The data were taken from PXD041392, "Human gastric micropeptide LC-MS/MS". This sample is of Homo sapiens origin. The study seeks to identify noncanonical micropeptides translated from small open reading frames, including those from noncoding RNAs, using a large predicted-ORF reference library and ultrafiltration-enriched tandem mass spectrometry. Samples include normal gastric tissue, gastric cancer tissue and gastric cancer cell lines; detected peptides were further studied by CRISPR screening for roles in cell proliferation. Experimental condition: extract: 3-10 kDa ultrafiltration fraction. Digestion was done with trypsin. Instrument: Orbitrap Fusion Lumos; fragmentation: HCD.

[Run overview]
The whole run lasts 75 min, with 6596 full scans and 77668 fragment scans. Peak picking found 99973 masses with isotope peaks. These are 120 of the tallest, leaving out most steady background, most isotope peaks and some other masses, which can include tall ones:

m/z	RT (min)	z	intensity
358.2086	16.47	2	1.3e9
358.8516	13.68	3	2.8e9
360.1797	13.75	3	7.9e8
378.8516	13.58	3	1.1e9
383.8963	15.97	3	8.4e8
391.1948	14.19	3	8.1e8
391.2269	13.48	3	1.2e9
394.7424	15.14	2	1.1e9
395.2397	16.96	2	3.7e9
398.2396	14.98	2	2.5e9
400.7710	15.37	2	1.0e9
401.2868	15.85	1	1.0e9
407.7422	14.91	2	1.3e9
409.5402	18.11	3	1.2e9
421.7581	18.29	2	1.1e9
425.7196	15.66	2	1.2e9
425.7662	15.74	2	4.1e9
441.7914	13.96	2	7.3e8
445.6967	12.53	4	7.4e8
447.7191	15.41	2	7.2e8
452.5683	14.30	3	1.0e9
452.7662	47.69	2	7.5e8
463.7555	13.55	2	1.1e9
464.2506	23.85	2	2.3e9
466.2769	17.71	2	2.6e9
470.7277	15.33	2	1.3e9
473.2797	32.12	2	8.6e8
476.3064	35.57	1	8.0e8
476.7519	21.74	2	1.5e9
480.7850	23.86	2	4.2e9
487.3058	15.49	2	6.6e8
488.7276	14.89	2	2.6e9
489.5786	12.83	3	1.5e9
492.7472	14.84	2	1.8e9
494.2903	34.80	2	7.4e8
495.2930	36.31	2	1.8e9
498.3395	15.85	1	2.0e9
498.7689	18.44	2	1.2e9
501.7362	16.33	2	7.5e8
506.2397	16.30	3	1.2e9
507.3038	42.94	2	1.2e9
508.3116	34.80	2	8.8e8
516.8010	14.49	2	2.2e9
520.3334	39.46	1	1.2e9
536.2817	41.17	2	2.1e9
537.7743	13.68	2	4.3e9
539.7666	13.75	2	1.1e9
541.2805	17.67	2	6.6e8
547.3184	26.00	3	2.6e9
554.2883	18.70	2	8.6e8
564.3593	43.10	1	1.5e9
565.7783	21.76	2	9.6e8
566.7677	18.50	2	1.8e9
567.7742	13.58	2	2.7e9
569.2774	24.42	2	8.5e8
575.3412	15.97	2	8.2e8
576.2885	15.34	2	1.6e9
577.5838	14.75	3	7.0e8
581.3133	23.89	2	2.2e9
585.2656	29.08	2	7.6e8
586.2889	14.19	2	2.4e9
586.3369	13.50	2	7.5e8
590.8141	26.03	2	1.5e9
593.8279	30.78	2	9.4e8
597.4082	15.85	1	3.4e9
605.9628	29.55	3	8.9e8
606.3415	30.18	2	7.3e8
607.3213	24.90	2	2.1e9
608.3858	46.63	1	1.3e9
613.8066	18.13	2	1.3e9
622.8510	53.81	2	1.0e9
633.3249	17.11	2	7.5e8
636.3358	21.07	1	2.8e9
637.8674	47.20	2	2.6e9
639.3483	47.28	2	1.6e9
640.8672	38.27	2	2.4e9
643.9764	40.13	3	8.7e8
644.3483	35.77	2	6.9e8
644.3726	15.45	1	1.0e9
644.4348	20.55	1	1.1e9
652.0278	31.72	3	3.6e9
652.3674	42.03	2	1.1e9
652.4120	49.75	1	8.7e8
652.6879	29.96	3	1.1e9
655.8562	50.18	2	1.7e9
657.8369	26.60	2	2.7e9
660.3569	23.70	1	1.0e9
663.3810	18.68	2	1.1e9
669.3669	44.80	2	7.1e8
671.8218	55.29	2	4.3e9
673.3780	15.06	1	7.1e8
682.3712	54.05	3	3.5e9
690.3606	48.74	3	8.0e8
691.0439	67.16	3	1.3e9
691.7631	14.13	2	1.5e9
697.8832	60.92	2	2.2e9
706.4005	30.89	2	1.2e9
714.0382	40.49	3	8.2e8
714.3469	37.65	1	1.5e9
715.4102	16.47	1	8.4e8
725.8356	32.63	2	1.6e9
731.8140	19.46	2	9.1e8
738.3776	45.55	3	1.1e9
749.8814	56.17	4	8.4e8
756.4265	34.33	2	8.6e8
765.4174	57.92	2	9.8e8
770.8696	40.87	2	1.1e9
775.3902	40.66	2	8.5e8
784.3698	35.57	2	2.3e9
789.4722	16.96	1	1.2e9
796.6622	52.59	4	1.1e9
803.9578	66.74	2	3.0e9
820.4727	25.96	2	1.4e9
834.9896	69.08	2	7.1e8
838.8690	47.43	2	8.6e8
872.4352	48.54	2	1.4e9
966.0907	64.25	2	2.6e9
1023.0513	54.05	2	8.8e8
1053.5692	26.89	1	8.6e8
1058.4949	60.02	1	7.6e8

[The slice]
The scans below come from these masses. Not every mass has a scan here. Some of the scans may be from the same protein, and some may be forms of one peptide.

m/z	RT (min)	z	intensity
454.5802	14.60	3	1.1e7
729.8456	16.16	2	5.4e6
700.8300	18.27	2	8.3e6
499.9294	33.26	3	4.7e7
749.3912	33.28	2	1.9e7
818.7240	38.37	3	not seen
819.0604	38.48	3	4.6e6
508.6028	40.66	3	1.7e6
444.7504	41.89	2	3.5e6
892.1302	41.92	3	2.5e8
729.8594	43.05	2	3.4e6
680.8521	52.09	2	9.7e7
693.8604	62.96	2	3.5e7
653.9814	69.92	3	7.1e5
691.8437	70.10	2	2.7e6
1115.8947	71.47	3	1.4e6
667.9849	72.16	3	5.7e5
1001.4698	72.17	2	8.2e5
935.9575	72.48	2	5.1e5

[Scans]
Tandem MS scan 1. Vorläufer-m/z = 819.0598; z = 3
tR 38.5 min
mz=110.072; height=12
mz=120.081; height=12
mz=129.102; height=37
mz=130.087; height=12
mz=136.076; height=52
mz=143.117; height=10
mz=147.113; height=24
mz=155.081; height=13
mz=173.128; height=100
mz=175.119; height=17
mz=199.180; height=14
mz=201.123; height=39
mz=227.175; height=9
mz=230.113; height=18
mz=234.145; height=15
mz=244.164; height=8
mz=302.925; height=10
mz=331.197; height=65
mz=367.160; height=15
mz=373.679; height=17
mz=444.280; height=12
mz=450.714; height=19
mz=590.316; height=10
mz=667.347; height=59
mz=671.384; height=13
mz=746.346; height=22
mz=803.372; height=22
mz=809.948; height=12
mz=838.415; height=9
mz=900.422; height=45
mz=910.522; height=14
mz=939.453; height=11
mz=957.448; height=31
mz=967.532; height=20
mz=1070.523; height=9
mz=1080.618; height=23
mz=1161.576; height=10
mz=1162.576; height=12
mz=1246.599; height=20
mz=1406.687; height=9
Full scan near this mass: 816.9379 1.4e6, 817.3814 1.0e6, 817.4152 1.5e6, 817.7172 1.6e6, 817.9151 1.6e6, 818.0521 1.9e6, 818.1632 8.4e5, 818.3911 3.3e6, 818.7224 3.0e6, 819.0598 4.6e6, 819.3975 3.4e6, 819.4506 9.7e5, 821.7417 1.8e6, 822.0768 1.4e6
Top hit: GKAENYELYSVELGPGPGGDMAAK with an M+2 precursor
How sure: 65%
Could also be: GKAEN[+0.9840]YELYSVELGPGPGGDMAAK with an M+1 precursor (25%)
The 1 Da shift has two readings: isotope or deamidation.
From: Potassium-transporting ATPase alpha chain 1 (ATP4A, P20648)
Matched peaks for the first candidate: 147.113 y1 +K | 746.346 y8 | 373.679 y8(2+) | 803.372 y9 +G | 900.422 y10 +P | 450.714 y10(2+) | 957.448 y11 +G | 1070.523 y12 +L | 129.102 y1-H2O | 130.087 y1-NH3 | 201.123 y2-NH3 | 120.081 b3-H2O(2+) | 136.076 immonium Y

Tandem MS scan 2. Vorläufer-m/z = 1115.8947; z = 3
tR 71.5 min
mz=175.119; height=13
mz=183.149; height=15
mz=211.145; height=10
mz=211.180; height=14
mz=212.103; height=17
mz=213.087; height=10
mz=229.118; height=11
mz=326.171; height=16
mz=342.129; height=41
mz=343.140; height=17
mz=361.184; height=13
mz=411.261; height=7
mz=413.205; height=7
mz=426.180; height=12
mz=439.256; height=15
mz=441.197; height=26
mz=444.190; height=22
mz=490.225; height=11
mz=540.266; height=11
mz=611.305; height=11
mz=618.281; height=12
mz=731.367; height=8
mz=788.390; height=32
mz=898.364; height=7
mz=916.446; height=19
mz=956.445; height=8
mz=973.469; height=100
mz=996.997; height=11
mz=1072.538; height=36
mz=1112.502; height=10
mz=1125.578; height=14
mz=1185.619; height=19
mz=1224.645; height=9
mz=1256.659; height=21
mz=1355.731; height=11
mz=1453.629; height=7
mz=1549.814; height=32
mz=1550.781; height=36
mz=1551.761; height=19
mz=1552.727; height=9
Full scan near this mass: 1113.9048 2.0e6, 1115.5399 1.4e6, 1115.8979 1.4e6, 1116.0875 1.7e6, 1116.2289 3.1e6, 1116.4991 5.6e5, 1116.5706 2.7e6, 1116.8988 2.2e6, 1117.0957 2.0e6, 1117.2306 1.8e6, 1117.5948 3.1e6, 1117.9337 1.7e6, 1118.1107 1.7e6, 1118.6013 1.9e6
Top hit: VEPIPWNQAEGDLTPDEVVALVGQGLQEGER
How sure: 99%
From: Adenosine deaminase (ADA, P00813)
Matched peaks: 175.119 y1 +R | 361.184 y3 +GE | 490.225 y4 +E | 618.281 y5 +Q | 731.367 y6 +L | 788.390 y7 +G | 916.446 y8 +Q | 973.469 y9 +G | 1072.538 y10 +V | 1185.619 y11 +L | 1256.659 y12 +A | 1355.731 y13 +V | 229.118 b2 +VE | 326.171 b3 +P | 439.256 b4 +I | 956.445 y9-NH3 | 411.261 a4 | 183.149 internal PI-CO | 211.145 internal PI | 213.087 internal PD | 342.129 internal PDE | 441.197 internal PDEV | 540.266 internal PDEVV | 611.305 internal PDEVVA

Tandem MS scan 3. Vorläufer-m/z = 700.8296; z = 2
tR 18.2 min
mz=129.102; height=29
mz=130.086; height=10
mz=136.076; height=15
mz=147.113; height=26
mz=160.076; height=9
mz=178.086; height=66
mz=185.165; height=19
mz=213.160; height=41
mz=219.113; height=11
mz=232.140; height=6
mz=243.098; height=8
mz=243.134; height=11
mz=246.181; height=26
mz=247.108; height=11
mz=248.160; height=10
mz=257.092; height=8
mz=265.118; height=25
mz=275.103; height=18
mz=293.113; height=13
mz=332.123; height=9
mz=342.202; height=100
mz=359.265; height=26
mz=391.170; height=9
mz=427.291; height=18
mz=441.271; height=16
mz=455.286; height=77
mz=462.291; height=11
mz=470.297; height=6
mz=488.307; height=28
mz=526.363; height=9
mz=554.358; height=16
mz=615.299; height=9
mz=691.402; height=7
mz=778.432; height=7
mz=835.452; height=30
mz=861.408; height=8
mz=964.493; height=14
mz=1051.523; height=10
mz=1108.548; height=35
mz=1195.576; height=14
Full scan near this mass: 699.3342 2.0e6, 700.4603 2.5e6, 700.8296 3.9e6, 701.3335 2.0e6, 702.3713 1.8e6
Top hit: [+42.0106]-YSGSEGSTQTLTK
How sure: 80%
Could also be: another sequence or form (20%)
From: Protein S100-P (S100P, P25815), if the peptide is right
Matched peaks: 147.113 y1 +K | 248.160 y2 +T | 462.291 y4 +TL | 691.402 y6 +TQ | 778.432 y7 +S | 835.452 y8 +G | 964.493 y9 +E | 1051.523 y10 +S | 1108.548 y11 +G | 1195.576 y12 +S | 293.113 b2 +[+42.0106]-YS | 129.102 y1-H2O | 130.086 y1-NH3 | 275.103 b2-H2O | 332.123 b3-H2O | 178.086 a1 | 265.118 a2 | 136.076 immonium Y

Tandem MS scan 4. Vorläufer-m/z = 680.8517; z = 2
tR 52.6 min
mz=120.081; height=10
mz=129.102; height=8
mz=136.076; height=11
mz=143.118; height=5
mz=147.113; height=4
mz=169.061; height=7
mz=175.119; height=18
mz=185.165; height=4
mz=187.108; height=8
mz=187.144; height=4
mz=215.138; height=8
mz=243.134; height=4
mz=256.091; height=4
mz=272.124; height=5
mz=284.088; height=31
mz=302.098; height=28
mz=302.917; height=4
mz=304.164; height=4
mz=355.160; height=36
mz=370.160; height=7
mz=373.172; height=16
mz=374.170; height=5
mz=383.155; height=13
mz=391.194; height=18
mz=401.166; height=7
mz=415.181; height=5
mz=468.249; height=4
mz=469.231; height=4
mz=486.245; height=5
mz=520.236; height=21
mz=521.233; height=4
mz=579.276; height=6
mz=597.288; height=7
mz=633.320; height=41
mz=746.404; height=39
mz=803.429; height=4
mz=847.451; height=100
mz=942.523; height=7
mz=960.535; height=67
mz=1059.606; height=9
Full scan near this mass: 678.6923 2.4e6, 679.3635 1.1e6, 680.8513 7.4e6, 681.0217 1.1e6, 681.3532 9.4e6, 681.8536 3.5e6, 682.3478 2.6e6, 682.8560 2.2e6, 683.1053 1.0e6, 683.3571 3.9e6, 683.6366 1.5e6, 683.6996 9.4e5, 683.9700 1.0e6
Top hit: EGDVLTLLESER
How sure: 99%
From: Small ribosomal subunit protein eS28 (RPS28, P62857)
Matched peaks: 175.119 y1 +R | 304.164 y2 +E | 391.194 y3 +S | 520.236 y4 +E | 633.320 y5 +L | 746.404 y6 +L | 847.451 y7 +T | 960.535 y8 +L | 1059.606 y9 +V | 302.098 b3 +EGD | 401.166 b4 +V | 374.170 y3-NH3 | 942.523 y8-H2O | 169.061 b2-H2O | 284.088 b3-H2O | 383.155 b4-H2O | 597.288 b6-H2O | 373.172 a4 | 187.144 internal LT-CO | 215.138 internal LT | 243.134 internal LE | 272.124 internal GDV

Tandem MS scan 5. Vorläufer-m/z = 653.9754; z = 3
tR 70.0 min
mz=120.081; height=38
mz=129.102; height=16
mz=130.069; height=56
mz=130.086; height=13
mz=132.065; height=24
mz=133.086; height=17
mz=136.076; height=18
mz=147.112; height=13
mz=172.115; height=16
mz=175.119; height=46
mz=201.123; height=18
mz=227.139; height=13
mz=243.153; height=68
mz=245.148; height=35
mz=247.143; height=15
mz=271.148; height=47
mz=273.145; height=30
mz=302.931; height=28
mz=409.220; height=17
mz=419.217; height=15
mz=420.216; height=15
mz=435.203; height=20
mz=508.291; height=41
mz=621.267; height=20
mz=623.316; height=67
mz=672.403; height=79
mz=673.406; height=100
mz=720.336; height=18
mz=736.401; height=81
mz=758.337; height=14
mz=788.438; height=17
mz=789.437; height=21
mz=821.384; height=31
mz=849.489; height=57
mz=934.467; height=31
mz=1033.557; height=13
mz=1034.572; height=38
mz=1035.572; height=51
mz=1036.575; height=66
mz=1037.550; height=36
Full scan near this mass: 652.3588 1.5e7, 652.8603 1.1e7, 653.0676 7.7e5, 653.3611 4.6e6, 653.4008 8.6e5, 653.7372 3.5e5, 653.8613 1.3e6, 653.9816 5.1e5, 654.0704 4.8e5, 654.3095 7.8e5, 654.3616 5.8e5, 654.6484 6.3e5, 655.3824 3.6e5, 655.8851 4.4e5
Top hit: MTELETAM[+15.9949]GMIIDVFSR
How sure: 75%
Could also be: M[+15.9949]TELETAMGMIIDVFSR (10%)
The site of the modification is ambiguous.
From: Protein S100-P (S100P, P25815)
Matched peaks for the first candidate: 175.119 y1 +R | 409.220 y3 +FS | 508.291 y4 +V | 623.316 y5 +D | 736.401 y6 +I | 849.489 y7 +I | 1037.550 y9 +GM | 758.337 b7-H2O | 120.081 immonium F

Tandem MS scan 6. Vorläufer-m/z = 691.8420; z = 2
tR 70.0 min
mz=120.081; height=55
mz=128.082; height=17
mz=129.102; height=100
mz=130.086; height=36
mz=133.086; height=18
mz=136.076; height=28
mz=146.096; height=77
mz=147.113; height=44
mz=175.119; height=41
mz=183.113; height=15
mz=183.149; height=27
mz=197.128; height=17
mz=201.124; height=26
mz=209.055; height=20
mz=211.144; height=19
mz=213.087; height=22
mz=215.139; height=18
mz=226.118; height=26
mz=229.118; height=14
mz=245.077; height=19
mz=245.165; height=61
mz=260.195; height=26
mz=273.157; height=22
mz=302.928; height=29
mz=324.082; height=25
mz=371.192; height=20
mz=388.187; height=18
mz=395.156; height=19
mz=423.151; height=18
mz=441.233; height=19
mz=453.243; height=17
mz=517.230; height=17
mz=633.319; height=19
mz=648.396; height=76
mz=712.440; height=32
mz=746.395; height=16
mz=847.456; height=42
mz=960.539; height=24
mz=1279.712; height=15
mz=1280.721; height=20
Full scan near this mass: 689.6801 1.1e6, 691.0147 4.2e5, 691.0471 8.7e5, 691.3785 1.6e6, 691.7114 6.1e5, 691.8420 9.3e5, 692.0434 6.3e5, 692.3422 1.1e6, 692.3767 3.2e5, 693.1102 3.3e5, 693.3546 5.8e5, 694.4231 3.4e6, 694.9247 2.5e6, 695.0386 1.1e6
Relative to scan 4, this peptide measures about 21.98 Da heavier. Recurring here: scan 4's y1, y5, y6, y7 and y8. Moved by the same mass: scan 4's b3 to 324.082, b4 to 423.151.
Top hit: EGDVLTLLESER plus a sodium ion in place of a proton (+21.982 Da), site not determined
How sure: 90%
From: Small ribosomal subunit protein eS28 (RPS28, P62857)
Matched peaks: 175.119 y1 +R | 633.319 y5 | 746.395 y6 +L | 847.456 y7 +T | 960.539 y8 +L | 209.055 b2 +E[+21.9819]G | 324.082 b3 +D | 423.151 b4 +V | 395.156 a4

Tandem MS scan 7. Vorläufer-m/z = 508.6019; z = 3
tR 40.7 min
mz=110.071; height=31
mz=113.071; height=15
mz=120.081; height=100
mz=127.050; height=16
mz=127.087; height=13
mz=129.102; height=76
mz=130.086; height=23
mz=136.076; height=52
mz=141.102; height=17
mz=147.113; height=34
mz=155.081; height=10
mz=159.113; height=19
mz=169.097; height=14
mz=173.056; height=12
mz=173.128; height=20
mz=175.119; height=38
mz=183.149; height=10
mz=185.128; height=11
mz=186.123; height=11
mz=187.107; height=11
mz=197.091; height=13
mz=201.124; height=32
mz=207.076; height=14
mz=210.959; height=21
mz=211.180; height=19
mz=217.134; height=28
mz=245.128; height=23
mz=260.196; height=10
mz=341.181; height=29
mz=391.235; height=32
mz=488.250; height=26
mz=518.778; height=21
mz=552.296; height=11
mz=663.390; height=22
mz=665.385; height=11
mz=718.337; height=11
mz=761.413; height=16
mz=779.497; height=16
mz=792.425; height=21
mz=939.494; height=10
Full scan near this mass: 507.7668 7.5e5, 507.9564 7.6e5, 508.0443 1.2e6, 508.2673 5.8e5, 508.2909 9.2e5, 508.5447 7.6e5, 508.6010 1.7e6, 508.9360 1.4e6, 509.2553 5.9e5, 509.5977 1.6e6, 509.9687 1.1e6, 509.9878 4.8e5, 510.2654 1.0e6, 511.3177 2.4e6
Top hit: [+26.0157]-QSVFPFESGKPFK
How sure: 90%
From: Galectin-3 (LGALS3, P17931)
Matched peaks: 147.113 y1 +K | 391.235 y3 +PF | 792.425 y7 | 939.494 y8 +F | 518.778 y9(2+) +P | 155.081 b1 +[+26.0157]-Q | 341.181 b3 +SV | 488.250 b4 +F | 129.102 y1-H2O | 130.086 y1-NH3 | 127.087 a1 | 120.081 immonium F

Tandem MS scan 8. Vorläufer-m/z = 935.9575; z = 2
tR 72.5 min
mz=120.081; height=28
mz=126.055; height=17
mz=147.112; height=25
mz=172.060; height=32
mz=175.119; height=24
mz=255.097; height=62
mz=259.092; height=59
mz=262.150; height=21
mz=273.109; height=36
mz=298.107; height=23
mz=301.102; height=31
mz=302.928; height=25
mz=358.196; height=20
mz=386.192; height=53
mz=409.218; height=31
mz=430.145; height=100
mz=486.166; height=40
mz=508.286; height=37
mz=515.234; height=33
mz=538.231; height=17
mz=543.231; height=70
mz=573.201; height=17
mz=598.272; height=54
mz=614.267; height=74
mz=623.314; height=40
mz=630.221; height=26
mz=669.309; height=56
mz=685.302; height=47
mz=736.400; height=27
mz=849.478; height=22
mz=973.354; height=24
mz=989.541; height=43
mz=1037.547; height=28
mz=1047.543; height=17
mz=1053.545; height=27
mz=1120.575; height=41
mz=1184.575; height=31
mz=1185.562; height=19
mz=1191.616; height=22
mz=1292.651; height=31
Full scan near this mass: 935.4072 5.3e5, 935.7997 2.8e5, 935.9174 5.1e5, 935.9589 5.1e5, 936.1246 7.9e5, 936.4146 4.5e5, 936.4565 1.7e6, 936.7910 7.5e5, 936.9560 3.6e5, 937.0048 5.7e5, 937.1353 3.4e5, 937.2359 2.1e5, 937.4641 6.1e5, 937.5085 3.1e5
Top hit: [+42.0106]-TELETAMGM[+15.9949]IIDVFSR
How sure: 50%
Could also be: [+42.0106]-TELETAM[+15.9949]GMIIDVFSR (40%)
The site of the modification is ambiguous.
From: Protein S100-P (S100P, P25815)
Matched peaks for the first candidate: 175.119 y1 +R | 262.150 y2 +S | 409.218 y3 +F | 508.286 y4 +V | 623.314 y5 +D | 736.400 y6 +I | 849.478 y7 +I | 1053.545 y9 +GM[+15.9949] | 1184.575 y10 +M | 273.109 b2 +[+42.0106]-TE | 386.192 b3 +L | 515.234 b4 +E | 989.541 y9-CH4SO | 1120.575 y10-CH4SO | 1191.616 y11-CH4SO | 255.097 b2-H2O | 598.272 b5-H2O | 669.309 b6-H2O | 358.196 a3 | 120.081 immonium F

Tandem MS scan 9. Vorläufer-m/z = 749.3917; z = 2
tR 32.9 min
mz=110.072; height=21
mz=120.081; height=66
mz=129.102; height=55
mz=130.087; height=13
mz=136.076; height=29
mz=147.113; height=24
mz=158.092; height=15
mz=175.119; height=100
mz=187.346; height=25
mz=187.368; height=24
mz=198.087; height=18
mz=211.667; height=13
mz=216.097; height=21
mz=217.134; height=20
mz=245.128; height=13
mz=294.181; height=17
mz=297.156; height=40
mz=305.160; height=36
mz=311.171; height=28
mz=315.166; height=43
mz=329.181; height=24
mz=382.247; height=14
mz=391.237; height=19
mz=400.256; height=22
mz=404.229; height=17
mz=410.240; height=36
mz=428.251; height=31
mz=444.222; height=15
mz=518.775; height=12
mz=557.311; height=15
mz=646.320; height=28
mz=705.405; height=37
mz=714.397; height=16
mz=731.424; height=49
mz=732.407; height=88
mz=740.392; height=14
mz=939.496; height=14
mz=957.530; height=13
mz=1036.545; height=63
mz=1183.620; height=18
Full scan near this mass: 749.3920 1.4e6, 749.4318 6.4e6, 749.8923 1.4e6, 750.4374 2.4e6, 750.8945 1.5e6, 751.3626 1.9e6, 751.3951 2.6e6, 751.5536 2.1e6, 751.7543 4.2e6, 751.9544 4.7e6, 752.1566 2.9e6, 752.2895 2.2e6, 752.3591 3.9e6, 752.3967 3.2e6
Against scan 7, this peptide measures about 26.02 Da lighter. Shared peaks include scan 7's y1, y3, y8 and y9(2+). Shifted by that mass: that scan's b3 to 315.166.
Top hit: QSVFPFESGKPFK
How sure: 99%
From: Galectin-3 (LGALS3, P17931)
Matched peaks: 147.113 y1 +K | 294.181 y2 +F | 391.237 y3 +P | 939.496 y8 | 1036.545 y9 +P | 518.775 y9(2+) | 1183.620 y10 +F | 216.097 b2 +QS | 315.166 b3 +V | 129.102 y1-H2O | 130.087 y1-NH3 | 198.087 b2-H2O | 297.156 b3-H2O | 444.222 b4-H2O | 740.392 prec-H2O(2+) | 646.320 internal PFESGK | 120.081 immonium F

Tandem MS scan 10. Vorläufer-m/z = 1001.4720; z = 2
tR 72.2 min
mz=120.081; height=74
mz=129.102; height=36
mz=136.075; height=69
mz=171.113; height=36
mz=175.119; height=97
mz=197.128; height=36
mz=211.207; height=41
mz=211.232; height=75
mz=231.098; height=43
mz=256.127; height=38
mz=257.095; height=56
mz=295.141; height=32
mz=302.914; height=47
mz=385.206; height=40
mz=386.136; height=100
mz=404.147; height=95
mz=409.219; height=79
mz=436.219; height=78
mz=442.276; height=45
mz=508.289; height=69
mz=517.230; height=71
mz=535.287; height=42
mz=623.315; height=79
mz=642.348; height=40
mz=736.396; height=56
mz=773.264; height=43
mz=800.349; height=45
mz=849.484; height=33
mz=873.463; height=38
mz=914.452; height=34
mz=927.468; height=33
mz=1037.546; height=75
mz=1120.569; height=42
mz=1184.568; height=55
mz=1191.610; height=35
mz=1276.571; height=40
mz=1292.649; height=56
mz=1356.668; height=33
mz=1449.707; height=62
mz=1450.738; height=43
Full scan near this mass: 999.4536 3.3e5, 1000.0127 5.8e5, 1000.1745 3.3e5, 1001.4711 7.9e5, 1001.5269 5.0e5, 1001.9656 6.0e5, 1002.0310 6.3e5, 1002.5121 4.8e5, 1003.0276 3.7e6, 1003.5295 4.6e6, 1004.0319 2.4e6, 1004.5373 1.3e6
Top hit: [+42.0106]-MTELETAM[+15.9949]GMIIDVFSR
How sure: 98%
From: Protein S100-P (S100P, P25815)
Matched peaks: 175.119 y1 +R | 409.219 y3 +FS | 508.289 y4 +V | 623.315 y5 +D | 736.396 y6 +I | 849.484 y7 +I | 1037.546 y9 +GM | 1356.668 y12 +TAM[+15.9949] | 404.147 b3 +[+42.0106]-MTE | 517.230 b4 +L | 257.095 b2-H2O | 386.136 b3-H2O | 800.349 b7-H2O | 231.098 internal TE | 120.081 immonium F

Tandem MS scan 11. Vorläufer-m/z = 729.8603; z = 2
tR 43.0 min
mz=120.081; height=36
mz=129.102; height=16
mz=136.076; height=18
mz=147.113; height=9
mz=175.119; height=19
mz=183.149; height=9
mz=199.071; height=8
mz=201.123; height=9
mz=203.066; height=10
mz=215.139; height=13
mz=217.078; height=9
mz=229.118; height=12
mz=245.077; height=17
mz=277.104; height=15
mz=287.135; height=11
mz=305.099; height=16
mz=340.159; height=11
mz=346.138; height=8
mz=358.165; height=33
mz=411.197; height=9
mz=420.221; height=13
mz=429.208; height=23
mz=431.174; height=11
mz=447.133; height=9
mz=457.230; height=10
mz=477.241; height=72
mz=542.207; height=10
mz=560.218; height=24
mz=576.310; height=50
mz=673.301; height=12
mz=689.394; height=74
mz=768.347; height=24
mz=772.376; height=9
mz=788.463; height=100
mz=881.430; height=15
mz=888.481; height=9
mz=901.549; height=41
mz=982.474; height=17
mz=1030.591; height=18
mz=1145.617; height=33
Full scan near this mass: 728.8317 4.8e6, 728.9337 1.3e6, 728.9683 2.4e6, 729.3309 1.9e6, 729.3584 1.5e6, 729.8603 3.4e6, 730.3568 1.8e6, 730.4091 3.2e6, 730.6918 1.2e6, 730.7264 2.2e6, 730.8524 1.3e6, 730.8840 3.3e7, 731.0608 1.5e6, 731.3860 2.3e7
Top hit: FSELTLGNAMGYR
How sure: 90%
From: Potassium-transporting ATPase alpha chain 1 (ATP4A, P20648)
Matched peaks: 175.119 y1 +R | 768.347 y7 | 881.430 y8 +L | 982.474 y9 +T | 346.138 b3-H2O | 120.081 immonium F | 136.076 immonium Y

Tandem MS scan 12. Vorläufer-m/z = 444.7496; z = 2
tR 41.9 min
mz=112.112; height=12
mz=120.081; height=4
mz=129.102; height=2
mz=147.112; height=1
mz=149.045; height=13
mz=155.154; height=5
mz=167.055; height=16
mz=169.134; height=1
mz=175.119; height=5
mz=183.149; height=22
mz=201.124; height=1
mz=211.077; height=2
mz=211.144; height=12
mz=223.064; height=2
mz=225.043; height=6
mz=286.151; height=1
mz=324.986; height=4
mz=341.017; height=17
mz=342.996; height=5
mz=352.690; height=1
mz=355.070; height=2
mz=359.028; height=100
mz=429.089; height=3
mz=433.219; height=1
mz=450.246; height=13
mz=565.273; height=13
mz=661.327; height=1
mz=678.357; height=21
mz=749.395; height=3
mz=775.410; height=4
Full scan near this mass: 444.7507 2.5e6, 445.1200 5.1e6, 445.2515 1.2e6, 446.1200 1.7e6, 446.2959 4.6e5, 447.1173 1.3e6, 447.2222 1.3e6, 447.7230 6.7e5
Top hit: [+26.0157]-IALDFQR
How sure: 80%
Could also be: another sequence or form (20%)
From: Galectin-3 (LGALS3, P17931), if the peptide is right
Matched peaks: 175.119 y1 +R | 450.246 y3 +FQ | 565.273 y4 +D | 678.357 y5 +L | 749.395 y6 +A | 211.144 b2 +[+26.0157]-IA | 286.151 y2-NH3 | 433.219 y3-NH3 | 661.327 y5-NH3 | 112.112 a1 | 183.149 a2 | 120.081 immonium F

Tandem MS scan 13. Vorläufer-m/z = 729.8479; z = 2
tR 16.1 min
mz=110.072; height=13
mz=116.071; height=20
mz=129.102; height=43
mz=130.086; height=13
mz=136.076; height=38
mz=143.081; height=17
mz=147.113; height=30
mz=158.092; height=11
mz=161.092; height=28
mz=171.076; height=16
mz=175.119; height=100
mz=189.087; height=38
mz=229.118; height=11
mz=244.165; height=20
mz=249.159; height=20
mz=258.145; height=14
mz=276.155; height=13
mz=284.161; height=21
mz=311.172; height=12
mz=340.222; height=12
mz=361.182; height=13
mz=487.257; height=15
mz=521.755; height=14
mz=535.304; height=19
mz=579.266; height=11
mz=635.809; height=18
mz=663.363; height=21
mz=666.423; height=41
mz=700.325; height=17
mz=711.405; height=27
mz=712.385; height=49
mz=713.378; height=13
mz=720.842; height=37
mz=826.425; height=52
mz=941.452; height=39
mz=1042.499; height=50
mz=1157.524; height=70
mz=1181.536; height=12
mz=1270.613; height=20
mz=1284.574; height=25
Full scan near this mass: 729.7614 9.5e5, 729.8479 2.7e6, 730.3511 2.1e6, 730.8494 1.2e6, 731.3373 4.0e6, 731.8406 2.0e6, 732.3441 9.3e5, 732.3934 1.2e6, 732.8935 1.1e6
Top hit: STLDTDYQMTKR
How sure: 99%
From: Adenosine deaminase (ADA, P00813)
Matched peaks: 175.119 y1 +R | 535.304 y4 +MTK | 663.363 y5 +Q | 826.425 y6 +Y | 941.452 y7 +D | 1042.499 y8 +T | 521.755 y8(2+) | 1157.524 y9 +D | 579.266 y9(2+) | 1270.613 y10 +L | 635.809 y10(2+) | 189.087 b2 +ST | 1284.574 b11 | 158.092 y1-NH3 | 171.076 b2-H2O | 284.161 b3-H2O | 161.092 a2 | 720.842 prec-H2O(2+) | 229.118 internal LD | 136.076 immonium Y

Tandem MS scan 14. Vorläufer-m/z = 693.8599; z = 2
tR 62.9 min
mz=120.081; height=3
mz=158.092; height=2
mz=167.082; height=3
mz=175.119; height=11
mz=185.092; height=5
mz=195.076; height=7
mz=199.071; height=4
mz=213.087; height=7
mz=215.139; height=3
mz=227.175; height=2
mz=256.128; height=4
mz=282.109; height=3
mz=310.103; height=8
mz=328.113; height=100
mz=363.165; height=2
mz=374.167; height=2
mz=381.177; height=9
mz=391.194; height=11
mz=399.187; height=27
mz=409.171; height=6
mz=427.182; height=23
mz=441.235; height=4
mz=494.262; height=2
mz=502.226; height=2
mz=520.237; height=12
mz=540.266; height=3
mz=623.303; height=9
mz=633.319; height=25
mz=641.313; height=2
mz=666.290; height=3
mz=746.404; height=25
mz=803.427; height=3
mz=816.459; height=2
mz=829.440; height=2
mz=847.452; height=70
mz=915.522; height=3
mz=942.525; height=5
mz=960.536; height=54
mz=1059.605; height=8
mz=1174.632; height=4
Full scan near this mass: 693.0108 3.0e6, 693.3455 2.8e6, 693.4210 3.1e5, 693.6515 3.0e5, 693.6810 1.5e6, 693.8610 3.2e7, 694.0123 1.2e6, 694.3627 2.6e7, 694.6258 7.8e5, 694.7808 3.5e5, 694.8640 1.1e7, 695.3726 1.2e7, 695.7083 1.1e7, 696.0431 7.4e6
Against scan 4, the neutral mass is about 26.02 Da heavier. The peaks in common include scan 4's y1, y3, y4, y5, y6, y7, y8 and y9. Moved by the same mass: that scan's b3 to 328.113, b4 to 427.182.
Top hit: [+26.0157]-EGDVLTLLESER
How sure: 85%
Could also be: another sequence or form (15%)
From: Small ribosomal subunit protein eS28 (RPS28, P62857)
Matched peaks: 175.119 y1 +R | 391.194 y3 +SE | 520.237 y4 +E | 633.319 y5 +L | 746.404 y6 +L | 847.452 y7 +T | 960.536 y8 +L | 1059.605 y9 +V | 1174.632 y10 +D | 213.087 b2 +[+26.0157]-EG | 328.113 b3 +D | 427.182 b4 +V | 540.266 b5 +L | 641.313 b6 +T | 158.092 y1-NH3 | 374.167 y3-NH3 | 502.226 y4-H2O | 829.440 y7-H2O | 942.525 y8-H2O | 195.076 b2-H2O | 310.103 b3-H2O | 409.171 b4-H2O | 623.303 b6-H2O | 185.092 a2 | 399.187 a4 | 215.139 internal LT | 227.175 internal LL

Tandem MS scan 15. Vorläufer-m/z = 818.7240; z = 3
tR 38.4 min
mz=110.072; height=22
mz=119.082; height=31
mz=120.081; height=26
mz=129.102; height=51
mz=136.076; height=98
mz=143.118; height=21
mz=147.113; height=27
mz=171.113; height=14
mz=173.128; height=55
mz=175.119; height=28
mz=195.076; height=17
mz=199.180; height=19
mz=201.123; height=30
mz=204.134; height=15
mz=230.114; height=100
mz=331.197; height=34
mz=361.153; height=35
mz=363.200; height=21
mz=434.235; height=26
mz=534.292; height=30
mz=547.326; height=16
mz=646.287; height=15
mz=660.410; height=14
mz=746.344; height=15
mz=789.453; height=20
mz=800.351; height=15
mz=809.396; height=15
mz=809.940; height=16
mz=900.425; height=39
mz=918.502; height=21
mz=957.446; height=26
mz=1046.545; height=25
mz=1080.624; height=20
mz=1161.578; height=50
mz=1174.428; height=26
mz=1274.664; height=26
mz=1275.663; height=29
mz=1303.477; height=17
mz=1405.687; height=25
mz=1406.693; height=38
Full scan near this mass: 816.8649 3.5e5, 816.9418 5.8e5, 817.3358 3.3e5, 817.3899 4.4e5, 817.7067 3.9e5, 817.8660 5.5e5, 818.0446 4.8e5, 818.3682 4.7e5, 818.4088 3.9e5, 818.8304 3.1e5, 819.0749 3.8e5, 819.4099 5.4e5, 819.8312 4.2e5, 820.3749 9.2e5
Top hit: GKAENYELYSVELGPGPGGDMAAK with an M+1 precursor
How sure: 30%
Could also be: GKAEN[+0.9840]YELYSVELGPGPGGDMAAK (30%); another sequence or form (40%)
The 1 Da shift has two readings: isotope or deamidation.
From: Potassium-transporting ATPase alpha chain 1 (ATP4A, P20648), if the peptide is right
Matched peaks for the first candidate: 147.113 y1 +K | 746.344 y8 | 900.425 y10 +PG | 957.446 y11 +G | 129.102 y1-H2O | 201.123 y2-NH3 | 120.081 b3-H2O(2+) | 646.287 b6-NH3 | 136.076 immonium Y

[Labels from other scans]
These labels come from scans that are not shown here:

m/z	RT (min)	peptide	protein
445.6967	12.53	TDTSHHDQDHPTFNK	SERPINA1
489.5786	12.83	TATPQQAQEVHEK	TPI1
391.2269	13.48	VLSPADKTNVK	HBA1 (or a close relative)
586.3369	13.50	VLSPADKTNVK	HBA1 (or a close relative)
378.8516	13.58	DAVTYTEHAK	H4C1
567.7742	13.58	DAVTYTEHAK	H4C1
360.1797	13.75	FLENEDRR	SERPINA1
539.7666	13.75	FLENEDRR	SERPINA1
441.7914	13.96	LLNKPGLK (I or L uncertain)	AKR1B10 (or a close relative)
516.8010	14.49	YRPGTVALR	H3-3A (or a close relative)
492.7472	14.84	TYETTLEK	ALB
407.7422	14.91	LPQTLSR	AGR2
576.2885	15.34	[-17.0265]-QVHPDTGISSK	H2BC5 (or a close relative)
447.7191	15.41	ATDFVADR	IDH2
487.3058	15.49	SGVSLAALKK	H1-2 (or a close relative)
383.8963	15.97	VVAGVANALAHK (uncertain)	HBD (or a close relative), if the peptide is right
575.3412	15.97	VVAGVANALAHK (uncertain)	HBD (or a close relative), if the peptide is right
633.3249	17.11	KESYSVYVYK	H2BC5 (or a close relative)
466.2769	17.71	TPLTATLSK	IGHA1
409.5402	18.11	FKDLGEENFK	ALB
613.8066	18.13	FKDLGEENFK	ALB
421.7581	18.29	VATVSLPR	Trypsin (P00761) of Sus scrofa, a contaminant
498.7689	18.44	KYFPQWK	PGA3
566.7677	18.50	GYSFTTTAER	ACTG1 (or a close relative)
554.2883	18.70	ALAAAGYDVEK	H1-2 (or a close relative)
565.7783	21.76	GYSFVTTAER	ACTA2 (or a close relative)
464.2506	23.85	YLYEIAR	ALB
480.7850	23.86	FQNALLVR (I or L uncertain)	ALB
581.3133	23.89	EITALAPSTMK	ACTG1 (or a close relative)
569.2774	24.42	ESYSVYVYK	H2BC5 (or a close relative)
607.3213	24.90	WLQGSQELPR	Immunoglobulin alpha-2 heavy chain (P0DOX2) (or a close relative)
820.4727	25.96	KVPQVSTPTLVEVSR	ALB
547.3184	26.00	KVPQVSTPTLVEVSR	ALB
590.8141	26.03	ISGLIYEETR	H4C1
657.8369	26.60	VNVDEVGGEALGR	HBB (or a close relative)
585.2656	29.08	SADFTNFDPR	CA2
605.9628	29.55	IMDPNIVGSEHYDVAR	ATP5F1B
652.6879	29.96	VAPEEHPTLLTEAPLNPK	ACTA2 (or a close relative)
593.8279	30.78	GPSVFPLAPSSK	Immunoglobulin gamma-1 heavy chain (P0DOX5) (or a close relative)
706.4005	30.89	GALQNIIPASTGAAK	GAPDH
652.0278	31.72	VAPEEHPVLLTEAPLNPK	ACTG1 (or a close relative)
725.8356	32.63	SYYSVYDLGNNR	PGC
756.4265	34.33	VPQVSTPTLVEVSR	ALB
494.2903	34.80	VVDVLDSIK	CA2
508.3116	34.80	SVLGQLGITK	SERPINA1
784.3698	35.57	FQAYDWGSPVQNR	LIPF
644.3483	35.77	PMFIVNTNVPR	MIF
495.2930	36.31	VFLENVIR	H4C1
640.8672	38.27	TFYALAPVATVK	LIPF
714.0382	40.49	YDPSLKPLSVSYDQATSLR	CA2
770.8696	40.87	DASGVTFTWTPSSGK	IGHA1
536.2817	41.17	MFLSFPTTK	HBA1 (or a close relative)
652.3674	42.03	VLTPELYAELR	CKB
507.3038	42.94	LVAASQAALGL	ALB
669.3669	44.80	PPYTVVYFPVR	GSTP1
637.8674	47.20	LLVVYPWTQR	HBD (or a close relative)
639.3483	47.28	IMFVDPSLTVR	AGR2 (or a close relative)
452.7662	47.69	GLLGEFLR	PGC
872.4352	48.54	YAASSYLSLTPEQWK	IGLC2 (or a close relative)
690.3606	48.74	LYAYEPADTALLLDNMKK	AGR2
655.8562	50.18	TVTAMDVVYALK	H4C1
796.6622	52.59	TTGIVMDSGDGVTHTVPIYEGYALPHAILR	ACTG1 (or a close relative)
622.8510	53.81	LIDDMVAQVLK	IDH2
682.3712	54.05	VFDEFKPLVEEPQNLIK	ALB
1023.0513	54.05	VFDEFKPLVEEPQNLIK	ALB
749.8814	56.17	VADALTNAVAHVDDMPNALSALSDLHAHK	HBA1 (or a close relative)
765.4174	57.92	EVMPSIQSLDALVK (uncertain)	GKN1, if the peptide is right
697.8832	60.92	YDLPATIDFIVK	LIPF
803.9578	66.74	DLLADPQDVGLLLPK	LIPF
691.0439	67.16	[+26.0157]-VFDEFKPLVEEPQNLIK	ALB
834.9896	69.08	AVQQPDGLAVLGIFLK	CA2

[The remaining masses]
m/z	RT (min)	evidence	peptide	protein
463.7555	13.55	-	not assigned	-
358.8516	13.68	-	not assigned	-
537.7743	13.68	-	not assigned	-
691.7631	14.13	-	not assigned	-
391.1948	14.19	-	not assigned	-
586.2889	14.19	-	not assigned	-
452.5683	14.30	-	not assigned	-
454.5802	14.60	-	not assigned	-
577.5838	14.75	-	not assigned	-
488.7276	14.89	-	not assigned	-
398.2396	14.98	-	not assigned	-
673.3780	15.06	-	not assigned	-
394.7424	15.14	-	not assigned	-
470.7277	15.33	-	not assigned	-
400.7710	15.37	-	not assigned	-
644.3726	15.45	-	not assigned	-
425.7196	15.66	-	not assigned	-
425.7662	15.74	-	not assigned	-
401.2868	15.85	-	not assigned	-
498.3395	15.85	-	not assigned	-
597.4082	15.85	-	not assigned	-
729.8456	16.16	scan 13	STLDTDYQMTKR	ADA
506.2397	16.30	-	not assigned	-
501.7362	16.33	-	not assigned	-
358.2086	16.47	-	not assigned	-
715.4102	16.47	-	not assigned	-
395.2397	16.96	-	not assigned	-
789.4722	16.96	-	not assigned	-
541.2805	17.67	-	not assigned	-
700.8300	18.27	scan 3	[+42.0106]-YSGSEGSTQTLTK (uncertain)	S100P, if the peptide is right
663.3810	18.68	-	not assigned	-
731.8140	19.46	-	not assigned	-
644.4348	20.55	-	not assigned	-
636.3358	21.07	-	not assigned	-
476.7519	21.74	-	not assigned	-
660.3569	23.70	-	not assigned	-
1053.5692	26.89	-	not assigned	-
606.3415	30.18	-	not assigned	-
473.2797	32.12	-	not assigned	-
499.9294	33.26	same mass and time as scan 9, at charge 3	QSVFPFESGKPFK	LGALS3
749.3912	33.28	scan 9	QSVFPFESGKPFK	LGALS3
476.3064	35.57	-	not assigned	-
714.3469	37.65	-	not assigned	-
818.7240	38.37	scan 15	GKAENYELYSVELGPGPGGDMAAK with an M+1 precursor (only a guess)	ATP4A, if the peptide is right
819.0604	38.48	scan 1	GKAENYELYSVELGPGPGGDMAAK with an M+2 precursor (uncertain)	ATP4A
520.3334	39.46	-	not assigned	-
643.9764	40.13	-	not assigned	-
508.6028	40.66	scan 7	[+26.0157]-QSVFPFESGKPFK	LGALS3
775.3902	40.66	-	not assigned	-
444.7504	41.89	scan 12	[+26.0157]-IALDFQR (uncertain)	LGALS3, if the peptide is right
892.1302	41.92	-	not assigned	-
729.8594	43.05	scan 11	FSELTLGNAMGYR	ATP4A
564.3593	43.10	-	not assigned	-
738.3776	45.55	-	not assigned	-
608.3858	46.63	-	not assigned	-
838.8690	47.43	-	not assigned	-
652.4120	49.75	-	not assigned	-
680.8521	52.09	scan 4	EGDVLTLLESER	RPS28
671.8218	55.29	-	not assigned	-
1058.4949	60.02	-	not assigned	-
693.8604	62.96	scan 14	[+26.0157]-EGDVLTLLESER	RPS28
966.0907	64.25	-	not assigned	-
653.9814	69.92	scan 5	MTELETAM[+15.9949]GMIIDVFSR (site uncertain)	S100P
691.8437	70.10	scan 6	EGDVLTLLESER, carrying a sodium ion in place of a proton (+21.982 Da) at an undetermined site	RPS28
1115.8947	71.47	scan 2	VEPIPWNQAEGDLTPDEVVALVGQGLQEGER	ADA
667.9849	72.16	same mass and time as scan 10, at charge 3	[+42.0106]-MTELETAM[+15.9949]GMIIDVFSR	S100P
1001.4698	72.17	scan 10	[+42.0106]-MTELETAM[+15.9949]GMIIDVFSR	S100P
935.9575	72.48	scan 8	[+42.0106]-TELETAMGM[+15.9949]IIDVFSR (site uncertain)	S100P

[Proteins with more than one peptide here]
- Scans 1 and 11: 2 peptides of Potassium-transporting ATPase alpha chain 1 (ATP4A, P20648). These scans cover residues 2-25 and 470-482 of its 1035 residues. Scan 15 may belong here too.
- Scans 2 and 13: 2 peptides of Adenosine deaminase (ADA, P00813). These scans cover residues 112-142 and 302-313 of its 363 residues.
- Scans 5, 8 and 10: 2 peptides of Protein S100-P (S100P, P25815). These scans cover residues 1-17 of its 95 residues. Scan 3 may belong here too.